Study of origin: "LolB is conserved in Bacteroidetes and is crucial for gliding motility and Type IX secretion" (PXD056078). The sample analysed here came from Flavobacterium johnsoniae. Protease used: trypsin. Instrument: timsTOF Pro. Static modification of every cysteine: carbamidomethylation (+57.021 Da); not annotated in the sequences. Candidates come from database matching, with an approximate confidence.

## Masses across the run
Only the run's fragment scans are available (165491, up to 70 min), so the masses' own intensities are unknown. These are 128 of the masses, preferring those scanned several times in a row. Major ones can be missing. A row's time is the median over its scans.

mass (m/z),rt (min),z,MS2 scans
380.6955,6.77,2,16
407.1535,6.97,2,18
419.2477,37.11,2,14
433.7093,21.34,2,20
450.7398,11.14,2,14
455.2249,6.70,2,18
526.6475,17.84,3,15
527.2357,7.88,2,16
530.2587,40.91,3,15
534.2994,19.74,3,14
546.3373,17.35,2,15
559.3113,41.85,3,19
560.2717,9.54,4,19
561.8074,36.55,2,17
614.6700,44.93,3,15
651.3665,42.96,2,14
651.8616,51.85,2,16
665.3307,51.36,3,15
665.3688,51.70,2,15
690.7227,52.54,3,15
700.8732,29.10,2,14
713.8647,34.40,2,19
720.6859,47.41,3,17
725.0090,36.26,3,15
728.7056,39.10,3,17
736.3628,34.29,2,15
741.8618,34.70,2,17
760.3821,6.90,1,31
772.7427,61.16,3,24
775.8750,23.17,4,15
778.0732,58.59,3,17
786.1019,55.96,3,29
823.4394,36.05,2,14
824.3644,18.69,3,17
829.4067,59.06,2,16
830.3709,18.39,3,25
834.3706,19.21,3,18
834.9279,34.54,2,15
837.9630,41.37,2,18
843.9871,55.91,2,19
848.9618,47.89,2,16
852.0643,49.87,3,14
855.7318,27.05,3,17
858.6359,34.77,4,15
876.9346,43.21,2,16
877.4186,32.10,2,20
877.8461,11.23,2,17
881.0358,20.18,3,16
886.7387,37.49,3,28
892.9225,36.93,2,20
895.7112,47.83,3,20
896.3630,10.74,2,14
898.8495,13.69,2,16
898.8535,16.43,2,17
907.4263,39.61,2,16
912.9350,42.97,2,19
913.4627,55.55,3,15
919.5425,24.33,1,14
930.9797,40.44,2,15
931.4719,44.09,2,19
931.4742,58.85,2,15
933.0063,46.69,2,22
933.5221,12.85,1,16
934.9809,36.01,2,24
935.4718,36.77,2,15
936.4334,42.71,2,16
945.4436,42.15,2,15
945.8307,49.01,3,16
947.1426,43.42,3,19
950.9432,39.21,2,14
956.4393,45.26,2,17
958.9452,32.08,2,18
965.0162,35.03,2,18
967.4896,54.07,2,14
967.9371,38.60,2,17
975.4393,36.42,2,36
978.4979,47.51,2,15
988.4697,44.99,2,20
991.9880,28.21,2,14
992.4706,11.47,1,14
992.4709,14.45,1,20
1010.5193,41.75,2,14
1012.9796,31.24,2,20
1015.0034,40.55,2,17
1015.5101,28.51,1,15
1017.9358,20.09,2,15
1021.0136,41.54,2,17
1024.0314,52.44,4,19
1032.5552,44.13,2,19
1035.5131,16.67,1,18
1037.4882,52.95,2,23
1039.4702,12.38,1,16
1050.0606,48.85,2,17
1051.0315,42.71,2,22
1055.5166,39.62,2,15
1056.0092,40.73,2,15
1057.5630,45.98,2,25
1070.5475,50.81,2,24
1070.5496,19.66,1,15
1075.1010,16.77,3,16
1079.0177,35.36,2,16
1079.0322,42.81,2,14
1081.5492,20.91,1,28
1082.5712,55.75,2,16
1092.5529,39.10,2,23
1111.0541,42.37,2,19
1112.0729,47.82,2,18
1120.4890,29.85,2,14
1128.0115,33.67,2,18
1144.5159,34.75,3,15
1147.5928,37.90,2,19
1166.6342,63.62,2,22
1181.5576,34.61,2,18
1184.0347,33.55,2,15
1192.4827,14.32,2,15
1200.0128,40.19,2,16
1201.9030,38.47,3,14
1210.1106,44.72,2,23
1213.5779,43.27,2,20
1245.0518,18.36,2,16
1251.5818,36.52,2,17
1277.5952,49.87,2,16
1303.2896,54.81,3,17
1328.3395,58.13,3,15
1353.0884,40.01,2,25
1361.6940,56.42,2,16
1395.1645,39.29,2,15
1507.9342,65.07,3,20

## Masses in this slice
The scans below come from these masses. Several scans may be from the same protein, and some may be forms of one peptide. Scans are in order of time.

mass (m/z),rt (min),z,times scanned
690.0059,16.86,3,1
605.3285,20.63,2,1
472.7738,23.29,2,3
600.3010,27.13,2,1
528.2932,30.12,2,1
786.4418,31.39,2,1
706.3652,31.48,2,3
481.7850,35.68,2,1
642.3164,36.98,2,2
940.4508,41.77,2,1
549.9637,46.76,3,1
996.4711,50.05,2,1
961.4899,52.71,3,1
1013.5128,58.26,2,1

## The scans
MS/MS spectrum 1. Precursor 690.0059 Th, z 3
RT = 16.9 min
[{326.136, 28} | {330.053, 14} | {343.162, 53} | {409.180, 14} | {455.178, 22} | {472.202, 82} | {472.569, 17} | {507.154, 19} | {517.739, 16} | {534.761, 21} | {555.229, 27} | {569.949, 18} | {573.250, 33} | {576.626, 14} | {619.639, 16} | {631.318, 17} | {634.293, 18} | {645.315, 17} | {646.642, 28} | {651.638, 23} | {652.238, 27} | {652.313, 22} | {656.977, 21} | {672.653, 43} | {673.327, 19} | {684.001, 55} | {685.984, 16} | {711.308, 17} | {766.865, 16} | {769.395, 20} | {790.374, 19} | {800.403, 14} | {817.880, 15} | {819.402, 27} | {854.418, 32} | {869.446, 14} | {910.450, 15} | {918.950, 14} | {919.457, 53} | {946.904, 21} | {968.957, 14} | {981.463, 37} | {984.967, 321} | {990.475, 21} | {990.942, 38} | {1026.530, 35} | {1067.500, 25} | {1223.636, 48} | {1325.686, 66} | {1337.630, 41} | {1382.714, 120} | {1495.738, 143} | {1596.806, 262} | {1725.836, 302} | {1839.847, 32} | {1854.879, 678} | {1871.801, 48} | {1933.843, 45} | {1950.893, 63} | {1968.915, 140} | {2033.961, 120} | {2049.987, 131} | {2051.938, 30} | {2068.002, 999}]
Fragment assignments:
869.446 y8
1223.636 y11
1495.738 y14
1596.806 y15
1725.836 y16
1854.879 y17
1968.915 y18
984.967 y18^2
656.977 y18^3
343.162 b3
472.202 b4
573.250 b5
854.418 y16-18^2
918.950 y17-18^2
1950.893 y18-18
326.136 b3-17
455.178 b4-17
684.001 precursor-18^3
2068.002 precursor
First choice: VNEETNGTRPTTFTNTTGK
Estimated confidence: fairly high
From: TonB-dependent receptor (Fjoh_0545, A5FMJ2)

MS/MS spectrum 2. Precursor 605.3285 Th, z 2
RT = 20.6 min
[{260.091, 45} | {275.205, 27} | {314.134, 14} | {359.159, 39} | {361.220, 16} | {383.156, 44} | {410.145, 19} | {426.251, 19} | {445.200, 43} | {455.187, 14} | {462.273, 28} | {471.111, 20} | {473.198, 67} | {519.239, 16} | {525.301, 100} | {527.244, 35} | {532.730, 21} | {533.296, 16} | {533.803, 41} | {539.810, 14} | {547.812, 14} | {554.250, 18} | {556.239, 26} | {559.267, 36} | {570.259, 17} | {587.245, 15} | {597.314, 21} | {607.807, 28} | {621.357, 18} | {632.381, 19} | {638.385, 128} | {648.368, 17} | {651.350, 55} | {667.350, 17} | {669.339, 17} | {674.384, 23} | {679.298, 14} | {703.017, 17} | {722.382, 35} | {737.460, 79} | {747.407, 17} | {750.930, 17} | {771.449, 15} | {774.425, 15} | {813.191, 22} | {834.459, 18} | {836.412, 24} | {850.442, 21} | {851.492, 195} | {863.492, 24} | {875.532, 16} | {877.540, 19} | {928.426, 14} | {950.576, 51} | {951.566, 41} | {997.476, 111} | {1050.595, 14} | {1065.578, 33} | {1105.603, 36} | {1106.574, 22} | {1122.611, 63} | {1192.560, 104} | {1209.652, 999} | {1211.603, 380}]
Fragment assignments:
275.205 y2
525.301 y4
638.385 y5
737.460 y6
851.492 y7
426.251 y7^2
950.576 y8
1065.578 y9
533.296 y9^2
1122.611 y10
260.091 b3
359.159 b4
473.198 b5
621.357 y5-17
834.459 y7-17
1105.603 y10-17
455.187 b5-18
554.250 b6-18
667.350 b7-18
445.200 a5
First choice: SGDVNVLSYKK
Estimated confidence: high
From: TonB-dependent receptor (Fjoh_0545, A5FMJ2)

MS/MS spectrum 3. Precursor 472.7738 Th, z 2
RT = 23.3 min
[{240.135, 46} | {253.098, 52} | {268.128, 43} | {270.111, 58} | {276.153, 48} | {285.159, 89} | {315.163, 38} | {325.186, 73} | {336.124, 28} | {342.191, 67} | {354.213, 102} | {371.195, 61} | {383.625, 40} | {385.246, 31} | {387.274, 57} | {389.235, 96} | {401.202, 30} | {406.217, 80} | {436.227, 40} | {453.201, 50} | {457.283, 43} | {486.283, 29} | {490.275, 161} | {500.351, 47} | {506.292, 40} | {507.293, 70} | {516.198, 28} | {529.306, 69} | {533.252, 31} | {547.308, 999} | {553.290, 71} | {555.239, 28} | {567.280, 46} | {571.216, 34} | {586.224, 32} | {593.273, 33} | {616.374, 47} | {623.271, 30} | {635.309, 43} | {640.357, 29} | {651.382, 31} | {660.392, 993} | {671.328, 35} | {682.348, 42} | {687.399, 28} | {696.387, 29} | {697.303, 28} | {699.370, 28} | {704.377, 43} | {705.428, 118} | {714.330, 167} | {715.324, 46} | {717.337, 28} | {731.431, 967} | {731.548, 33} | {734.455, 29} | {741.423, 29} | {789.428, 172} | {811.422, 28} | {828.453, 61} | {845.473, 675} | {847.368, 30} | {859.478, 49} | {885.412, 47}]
Fragment assignments:
276.153 y2
389.235 y3
547.308 y5
660.392 y6
731.431 y7
845.473 y8
285.159 b3
529.306 y5-18
828.453 y8-17
268.128 b3-17
651.382 b7-18
385.246 internal IGTL
401.202 internal GTLE
First choice: VNAIGTLEK
Estimated confidence: high
From: TonB-dependent receptor (Fjoh_0545, A5FMJ2)

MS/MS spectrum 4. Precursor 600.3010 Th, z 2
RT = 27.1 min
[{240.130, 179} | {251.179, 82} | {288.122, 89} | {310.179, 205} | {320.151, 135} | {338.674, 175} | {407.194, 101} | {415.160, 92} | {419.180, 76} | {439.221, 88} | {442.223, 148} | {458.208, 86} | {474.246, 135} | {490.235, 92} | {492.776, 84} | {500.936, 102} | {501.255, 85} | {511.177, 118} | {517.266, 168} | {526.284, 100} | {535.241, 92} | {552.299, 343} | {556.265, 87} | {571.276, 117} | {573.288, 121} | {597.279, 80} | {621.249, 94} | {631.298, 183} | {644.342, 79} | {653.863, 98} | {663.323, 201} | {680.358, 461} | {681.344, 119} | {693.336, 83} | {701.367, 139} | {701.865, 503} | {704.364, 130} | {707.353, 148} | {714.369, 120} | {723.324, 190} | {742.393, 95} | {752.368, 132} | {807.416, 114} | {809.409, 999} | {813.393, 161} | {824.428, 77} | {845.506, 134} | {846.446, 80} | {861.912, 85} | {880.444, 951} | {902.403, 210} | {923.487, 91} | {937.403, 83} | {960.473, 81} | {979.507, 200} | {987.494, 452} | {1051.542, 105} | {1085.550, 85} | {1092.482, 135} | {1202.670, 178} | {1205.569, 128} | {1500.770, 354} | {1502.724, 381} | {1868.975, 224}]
Fragment assignments:
310.179 y2
439.221 y3
552.299 y4
681.344 y5
752.368 y6
809.409 y7
880.444 y8
979.507 y9
663.323 y5-18
501.255 b6-18
535.241 internal ELEY
First choice: GYVAGAELEYK
Estimated confidence: high
From: TonB-dependent receptor (Fjoh_0545, A5FMJ2)

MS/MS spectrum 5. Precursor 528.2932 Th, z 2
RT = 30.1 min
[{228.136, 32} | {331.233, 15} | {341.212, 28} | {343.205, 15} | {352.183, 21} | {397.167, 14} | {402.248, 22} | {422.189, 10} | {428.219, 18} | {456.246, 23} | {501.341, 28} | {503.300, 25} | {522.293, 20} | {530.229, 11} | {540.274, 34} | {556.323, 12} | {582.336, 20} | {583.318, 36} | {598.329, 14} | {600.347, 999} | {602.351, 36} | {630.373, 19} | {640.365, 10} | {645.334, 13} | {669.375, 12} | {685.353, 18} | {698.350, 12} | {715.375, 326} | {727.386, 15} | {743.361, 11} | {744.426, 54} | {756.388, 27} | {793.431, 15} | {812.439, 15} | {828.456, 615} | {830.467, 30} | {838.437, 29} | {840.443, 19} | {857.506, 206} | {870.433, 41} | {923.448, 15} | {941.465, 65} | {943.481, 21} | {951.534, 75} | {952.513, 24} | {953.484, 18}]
Fragment assignments:
402.248 y3
503.300 y4
600.347 y5
715.375 y6
828.456 y7
228.136 b2
341.212 b3
456.246 b4
582.336 y5-18
583.318 y5-17
698.350 y6-17
First choice: NILDPTINR
Estimated confidence: high
From: TonB-dependent receptor (Fjoh_0545, A5FMJ2)

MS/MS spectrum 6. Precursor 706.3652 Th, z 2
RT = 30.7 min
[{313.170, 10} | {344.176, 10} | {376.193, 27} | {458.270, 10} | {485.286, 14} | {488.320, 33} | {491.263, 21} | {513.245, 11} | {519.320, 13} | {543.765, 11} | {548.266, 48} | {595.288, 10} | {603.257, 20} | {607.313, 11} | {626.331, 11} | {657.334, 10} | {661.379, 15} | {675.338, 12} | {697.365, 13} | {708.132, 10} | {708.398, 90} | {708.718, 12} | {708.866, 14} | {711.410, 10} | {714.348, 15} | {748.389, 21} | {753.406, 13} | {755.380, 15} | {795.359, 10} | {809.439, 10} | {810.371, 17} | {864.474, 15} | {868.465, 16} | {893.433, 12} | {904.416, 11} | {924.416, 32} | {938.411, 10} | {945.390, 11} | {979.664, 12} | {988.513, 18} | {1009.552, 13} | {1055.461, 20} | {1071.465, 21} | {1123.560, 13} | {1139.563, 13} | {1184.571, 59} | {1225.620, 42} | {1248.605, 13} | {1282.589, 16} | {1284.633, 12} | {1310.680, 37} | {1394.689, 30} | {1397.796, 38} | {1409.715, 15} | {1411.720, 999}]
Fragment assignments:
548.266 y5
810.371 y7
924.416 y8
1071.465 y9
1184.571 y10
488.320 b4
864.474 b7
1248.605 b11-17
697.365 precursor-18^2
First choice: KVLFNFDSENAK
Estimated confidence: fairly high
From: TonB-dependent receptor (Fjoh_0545, A5FMJ2)

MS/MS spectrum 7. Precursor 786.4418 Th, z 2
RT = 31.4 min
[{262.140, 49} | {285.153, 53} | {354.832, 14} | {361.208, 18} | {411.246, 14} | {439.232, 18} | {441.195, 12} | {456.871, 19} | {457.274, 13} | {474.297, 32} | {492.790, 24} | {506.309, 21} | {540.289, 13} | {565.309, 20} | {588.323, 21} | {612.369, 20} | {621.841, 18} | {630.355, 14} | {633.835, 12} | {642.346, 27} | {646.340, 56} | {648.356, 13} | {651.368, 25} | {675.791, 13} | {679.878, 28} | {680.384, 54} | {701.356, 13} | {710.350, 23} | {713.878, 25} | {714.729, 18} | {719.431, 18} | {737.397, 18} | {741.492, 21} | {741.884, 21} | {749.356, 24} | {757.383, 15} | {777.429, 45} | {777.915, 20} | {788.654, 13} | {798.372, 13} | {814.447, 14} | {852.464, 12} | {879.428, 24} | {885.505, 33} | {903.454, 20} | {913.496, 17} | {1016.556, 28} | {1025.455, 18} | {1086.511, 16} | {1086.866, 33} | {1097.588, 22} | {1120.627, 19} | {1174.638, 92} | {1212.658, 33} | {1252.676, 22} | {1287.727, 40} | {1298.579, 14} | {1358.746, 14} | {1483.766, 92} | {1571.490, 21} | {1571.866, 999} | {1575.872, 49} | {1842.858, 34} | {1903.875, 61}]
Against scan 3, this peptide measures about 627.34 Da heavier. The peaks in common include that scan's b3. Moved by the same mass: that scan's y3 to 1016.556 (y9 here), y5 to 1174.638 (y11 here), y6 to 1287.727 (y12 here), y7 to 1358.746 (y13 here).
Fragment assignments:
262.140 y2
361.208 y3
474.297 y4
646.340 y6
1016.556 y9
1174.638 y11
1287.727 y12
1358.746 y13
679.878 y13^2
285.153 b3
457.274 y4-17
777.429 precursor-18^2
777.915 precursor-17^2
1571.866 precursor
First choice: VNAIGTLEKGDLVDK
Estimated confidence: high
From: TonB-dependent receptor (Fjoh_0545, A5FMJ2)

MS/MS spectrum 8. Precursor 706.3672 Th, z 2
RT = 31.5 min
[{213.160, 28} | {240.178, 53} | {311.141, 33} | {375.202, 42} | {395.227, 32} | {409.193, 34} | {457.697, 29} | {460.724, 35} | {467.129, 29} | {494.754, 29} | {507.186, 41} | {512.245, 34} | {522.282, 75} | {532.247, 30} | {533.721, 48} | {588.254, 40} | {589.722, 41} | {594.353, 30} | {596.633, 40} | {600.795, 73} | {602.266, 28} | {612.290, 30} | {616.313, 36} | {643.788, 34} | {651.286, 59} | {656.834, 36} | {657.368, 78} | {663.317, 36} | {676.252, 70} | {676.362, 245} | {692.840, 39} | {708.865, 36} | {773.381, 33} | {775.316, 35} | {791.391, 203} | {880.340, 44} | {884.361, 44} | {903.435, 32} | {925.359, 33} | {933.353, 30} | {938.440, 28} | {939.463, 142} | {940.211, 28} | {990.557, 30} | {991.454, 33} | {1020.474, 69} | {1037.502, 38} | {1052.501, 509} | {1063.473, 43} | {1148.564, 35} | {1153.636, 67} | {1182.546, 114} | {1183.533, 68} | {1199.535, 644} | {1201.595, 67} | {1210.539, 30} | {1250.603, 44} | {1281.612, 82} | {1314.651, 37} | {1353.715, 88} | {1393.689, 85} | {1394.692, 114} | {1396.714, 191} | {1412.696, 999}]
Fragment assignments:
676.362 y6
791.391 y7
1052.501 y9
656.834 y11^2
213.160 b2
773.381 y7-18
460.724 y8-18^2
1182.546 y10-17
375.202 internal LFN
First choice: VLFNFDSENAKK
Estimated confidence: high
From: TonB-dependent receptor (Fjoh_0545, A5FMJ2)

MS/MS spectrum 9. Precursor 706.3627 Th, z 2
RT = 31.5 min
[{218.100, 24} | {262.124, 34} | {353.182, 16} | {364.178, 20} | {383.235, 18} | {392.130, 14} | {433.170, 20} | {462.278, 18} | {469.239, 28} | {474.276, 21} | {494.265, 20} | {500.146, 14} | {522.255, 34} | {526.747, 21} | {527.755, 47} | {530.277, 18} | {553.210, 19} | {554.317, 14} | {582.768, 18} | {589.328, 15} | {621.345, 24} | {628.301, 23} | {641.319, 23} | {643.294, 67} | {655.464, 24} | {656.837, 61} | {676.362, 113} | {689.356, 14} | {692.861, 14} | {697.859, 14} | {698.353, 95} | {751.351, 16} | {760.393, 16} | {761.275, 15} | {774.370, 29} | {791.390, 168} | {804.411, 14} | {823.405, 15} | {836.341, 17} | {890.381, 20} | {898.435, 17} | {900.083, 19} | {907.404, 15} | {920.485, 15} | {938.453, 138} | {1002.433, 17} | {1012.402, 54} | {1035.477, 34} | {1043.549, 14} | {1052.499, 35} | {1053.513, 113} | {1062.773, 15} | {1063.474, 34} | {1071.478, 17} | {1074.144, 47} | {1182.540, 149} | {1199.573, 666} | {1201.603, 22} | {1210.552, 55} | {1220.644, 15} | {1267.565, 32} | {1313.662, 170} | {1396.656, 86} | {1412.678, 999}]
The same precursor as scan 8 and at about the same time. Recurring here: that scan's y6, y7, y9 and y11^2.
Fragment assignments:
589.328 y5
676.362 y6
791.390 y7
938.453 y8
1052.499 y9
526.747 y9^2
1199.573 y10
656.837 y11^2
474.276 b4
621.345 b5
823.405 b7
774.370 y7-17
1035.477 y9-17
1182.540 y10-17
697.859 precursor-17^2
First choice: VLFNFDSENAKK
Estimated confidence: high
From: TonB-dependent receptor (Fjoh_0545, A5FMJ2)

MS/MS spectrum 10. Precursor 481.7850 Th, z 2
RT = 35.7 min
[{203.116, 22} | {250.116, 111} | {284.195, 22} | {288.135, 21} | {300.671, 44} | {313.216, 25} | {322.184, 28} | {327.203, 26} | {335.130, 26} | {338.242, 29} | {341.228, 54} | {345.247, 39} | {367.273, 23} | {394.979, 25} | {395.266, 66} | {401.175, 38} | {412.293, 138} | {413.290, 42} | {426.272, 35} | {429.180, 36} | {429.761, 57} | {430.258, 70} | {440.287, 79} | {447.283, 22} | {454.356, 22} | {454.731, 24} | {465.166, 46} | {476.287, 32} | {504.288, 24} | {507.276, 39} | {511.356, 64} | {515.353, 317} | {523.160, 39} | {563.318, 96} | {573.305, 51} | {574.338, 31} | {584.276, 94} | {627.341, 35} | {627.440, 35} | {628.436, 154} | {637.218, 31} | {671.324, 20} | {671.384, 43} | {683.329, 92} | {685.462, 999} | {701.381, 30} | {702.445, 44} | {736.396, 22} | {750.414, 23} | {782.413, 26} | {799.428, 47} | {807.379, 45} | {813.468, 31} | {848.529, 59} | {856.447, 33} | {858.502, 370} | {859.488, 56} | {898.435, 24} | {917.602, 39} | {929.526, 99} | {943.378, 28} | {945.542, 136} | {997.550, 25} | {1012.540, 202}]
Fragment assignments:
345.247 y3
515.353 y5
628.436 y6
685.462 y7
848.529 y8
335.130 b3
799.428 b8-17
250.116 a2
284.195 internal LGL
First choice: NYGLGLVVK
Estimated confidence: high
From: TonB-dependent receptor (Fjoh_0545, A5FMJ2)

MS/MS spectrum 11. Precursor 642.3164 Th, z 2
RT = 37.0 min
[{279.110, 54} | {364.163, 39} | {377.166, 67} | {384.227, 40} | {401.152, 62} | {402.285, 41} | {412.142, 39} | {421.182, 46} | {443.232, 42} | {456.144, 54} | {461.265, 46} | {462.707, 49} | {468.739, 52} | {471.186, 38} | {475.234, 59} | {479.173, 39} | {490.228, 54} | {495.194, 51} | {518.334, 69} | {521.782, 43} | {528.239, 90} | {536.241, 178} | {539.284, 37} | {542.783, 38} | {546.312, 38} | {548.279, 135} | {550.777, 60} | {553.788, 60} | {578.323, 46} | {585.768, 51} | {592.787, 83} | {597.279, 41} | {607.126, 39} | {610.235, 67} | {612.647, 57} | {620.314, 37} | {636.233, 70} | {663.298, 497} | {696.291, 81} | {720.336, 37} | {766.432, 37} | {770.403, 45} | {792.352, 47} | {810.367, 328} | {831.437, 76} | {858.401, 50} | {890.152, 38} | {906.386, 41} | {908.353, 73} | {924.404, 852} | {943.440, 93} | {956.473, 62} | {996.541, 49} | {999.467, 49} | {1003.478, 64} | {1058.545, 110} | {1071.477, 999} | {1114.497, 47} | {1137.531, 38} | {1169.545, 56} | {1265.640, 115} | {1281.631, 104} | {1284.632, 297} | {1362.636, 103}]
Compared with scan 9, the neutral mass is about 128.09 Da lighter. Shifted by that mass, divided by the ion's charge: that scan's y7 to 663.298 (y6 here), y8 to 810.367 (y7 here), y9 to 924.404 (y8 here), y9^2 to 462.707 (y8^2 here), y10 to 1071.477 (y9 here).
Fragment assignments:
663.298 y6
810.367 y7
924.404 y8
462.707 y8^2
1071.477 y9
536.241 y9^2
592.787 y10^2
1137.531 b10
443.232 y4-18
792.352 y7-18
906.386 y8-18
First choice: VLFNFDSENAK
Estimated confidence: high
From: TonB-dependent receptor (Fjoh_0545, A5FMJ2)

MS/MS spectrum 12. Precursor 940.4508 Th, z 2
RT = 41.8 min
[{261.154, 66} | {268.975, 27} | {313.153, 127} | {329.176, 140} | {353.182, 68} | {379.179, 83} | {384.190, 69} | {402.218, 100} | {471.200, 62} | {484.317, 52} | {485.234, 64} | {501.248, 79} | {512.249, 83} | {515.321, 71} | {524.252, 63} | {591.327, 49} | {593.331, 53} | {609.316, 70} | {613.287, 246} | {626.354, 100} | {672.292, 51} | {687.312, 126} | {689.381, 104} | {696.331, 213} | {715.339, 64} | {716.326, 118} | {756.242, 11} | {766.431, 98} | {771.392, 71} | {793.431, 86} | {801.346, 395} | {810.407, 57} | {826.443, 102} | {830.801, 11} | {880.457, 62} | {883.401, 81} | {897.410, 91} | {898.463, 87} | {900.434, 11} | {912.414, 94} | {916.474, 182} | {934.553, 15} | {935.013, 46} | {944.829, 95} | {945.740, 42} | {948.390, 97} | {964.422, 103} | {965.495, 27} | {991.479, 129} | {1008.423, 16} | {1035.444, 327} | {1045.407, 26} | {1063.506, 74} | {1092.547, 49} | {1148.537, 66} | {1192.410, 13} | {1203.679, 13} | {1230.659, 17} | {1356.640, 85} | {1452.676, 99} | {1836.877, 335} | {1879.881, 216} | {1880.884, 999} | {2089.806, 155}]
Fragment assignments:
524.252 y4
687.312 y5
801.346 y6
964.422 y7
1035.444 y8
1148.537 y9
916.474 b9
1356.640 b12
512.249 b5-18
613.287 b6-18
715.339 b7-17
898.463 b9-18
1879.881 precursor
First choice: NSNLTTTIAYNYFSDR
Estimated confidence: fairly high
From: TonB-dependent receptor (Fjoh_0545, A5FMJ2)

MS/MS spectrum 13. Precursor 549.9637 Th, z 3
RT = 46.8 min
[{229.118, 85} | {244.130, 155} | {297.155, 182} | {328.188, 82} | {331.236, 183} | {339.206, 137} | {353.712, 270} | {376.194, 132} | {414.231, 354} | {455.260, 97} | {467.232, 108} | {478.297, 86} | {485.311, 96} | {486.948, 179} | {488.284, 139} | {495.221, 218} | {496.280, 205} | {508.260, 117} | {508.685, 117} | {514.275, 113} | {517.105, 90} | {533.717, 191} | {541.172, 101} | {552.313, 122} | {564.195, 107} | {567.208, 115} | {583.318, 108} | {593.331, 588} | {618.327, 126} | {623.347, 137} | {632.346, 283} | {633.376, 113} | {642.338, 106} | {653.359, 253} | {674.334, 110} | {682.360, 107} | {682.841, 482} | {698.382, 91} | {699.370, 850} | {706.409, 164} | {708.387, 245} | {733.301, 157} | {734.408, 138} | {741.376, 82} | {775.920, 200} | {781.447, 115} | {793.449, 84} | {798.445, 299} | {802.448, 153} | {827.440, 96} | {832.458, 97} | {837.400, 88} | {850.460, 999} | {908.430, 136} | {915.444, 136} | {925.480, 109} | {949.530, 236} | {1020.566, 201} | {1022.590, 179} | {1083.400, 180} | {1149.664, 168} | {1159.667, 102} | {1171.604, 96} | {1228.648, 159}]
Fragment assignments:
331.236 y3
478.297 y4
593.331 y5
706.409 y6
353.712 y6^2
793.449 y7
850.460 y8
949.530 y9
1020.566 y10
632.346 y12^2
699.370 b7
798.445 b8
832.458 y8-18
623.347 y12-18^2
925.480 b10-17
244.130 internal VGS
328.188 internal DLV
414.231 internal VDKA
First choice: GDLVDKAVGSLDFIAK
Estimated confidence: fairly high
From: TonB-dependent receptor (Fjoh_0545, A5FMJ2)

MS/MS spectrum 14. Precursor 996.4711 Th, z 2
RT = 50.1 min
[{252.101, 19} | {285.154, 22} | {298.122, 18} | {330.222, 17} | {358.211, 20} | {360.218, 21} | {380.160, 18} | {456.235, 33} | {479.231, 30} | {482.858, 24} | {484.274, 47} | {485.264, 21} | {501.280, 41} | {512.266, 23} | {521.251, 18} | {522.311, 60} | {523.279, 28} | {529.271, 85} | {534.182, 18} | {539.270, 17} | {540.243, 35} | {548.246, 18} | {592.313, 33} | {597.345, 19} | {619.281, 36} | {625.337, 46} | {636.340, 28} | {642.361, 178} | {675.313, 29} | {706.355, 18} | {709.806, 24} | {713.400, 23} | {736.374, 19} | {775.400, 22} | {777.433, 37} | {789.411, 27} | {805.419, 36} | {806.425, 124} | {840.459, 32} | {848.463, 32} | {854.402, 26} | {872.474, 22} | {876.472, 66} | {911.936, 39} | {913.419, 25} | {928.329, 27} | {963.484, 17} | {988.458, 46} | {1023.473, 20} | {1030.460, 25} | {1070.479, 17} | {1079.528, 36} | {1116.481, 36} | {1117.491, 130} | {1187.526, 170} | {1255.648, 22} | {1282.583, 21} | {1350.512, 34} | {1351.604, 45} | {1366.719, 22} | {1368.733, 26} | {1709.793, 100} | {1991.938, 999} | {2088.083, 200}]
Fragment assignments:
636.340 y5
1116.481 y9
1187.526 y10
854.402 y14^2
285.154 b3
529.271 b5
642.361 b6
805.419 b7
876.472 b8
963.484 b9
625.337 b6-17
501.280 a5
777.433 a7
848.463 a8
1991.938 precursor
First choice: IGNPFLYASDDYNFDLK
Estimated confidence: fairly high
From: TonB-dependent receptor (Fjoh_0545, A5FMJ2)

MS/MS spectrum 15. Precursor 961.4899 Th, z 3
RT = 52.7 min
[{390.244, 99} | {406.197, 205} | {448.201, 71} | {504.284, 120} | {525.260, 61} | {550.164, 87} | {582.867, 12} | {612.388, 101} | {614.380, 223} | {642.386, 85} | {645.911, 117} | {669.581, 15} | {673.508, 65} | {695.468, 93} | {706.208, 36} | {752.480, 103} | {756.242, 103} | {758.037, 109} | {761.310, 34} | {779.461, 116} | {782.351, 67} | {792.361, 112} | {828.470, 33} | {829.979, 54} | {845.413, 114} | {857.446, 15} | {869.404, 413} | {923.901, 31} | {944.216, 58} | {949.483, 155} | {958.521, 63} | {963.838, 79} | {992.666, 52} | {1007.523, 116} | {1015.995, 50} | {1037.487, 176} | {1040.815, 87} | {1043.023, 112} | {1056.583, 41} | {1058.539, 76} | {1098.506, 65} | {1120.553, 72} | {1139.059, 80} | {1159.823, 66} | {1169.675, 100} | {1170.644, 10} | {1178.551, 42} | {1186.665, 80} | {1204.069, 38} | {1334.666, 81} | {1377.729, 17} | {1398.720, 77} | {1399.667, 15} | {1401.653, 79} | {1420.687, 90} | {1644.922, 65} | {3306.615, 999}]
Fragment assignments:
406.197 y4
869.404 y8
1399.667 y13
390.244 b3
504.284 b4
828.470 b7
1056.583 b9
1169.675 b10
792.361 y15-17^2
First choice: YILNPINEVIINSSTNDISYVNSGDK
Estimated confidence: fairly high
From: TonB-dependent receptor (Fjoh_0545, A5FMJ2)

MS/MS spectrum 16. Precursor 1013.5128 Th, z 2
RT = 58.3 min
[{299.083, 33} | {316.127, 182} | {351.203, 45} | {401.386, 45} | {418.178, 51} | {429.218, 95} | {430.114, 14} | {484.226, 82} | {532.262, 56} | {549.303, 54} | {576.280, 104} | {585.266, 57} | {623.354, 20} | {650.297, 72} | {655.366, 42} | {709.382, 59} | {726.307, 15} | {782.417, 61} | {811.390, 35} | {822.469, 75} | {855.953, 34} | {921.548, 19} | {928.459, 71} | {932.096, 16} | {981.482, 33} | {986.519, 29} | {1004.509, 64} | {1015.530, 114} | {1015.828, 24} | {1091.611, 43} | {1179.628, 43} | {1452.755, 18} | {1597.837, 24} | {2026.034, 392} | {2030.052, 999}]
Fragment assignments:
351.203 y3
709.382 y7
822.469 y8
921.548 y9
1179.628 y11
1597.837 y15
855.953 y16^2
316.127 b2
429.218 b3
576.280 b4
1004.509 precursor-18^2
First choice: WELFPSSEEVLSVTAFGK
Estimated confidence: fairly high
From: TonB-dependent receptor (Fjoh_0545, A5FMJ2)

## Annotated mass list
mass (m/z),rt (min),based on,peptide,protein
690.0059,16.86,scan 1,VNEETNGTRPTTFTNTTGK,TonB-dependent receptor (A5FMJ2)
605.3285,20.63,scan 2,SGDVNVLSYKK,TonB-dependent receptor (A5FMJ2)
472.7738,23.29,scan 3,VNAIGTLEK,TonB-dependent receptor (A5FMJ2)
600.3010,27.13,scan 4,GYVAGAELEYK,TonB-dependent receptor (A5FMJ2)
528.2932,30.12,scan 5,NILDPTINR,TonB-dependent receptor (A5FMJ2)
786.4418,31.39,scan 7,VNAIGTLEKGDLVDK,TonB-dependent receptor (A5FMJ2)
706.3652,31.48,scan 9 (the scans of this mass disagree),VLFNFDSENAKK,TonB-dependent receptor (A5FMJ2)
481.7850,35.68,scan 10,NYGLGLVVK,TonB-dependent receptor (A5FMJ2)
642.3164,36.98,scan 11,VLFNFDSENAK,TonB-dependent receptor (A5FMJ2)
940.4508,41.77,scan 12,NSNLTTTIAYNYFSDR,TonB-dependent receptor (A5FMJ2)
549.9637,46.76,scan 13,GDLVDKAVGSLDFIAK,TonB-dependent receptor (A5FMJ2)
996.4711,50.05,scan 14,IGNPFLYASDDYNFDLK,TonB-dependent receptor (A5FMJ2)
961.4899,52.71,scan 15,YILNPINEVIINSSTNDISYVNSGDK,TonB-dependent receptor (A5FMJ2)
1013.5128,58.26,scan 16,WELFPSSEEVLSVTAFGK,TonB-dependent receptor (A5FMJ2)

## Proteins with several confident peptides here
- Scans 1, 2, 3, 4, 5, 6, 7, 8, 9, 10, 11, 12, 13, 14, 15 and 16: 15 peptides of TonB-dependent receptor (Fjoh_0545, A5FMJ2). These scans cover residues 685-769, 790-808, 831-871, 877-894 and 900-910 of its 922 residues.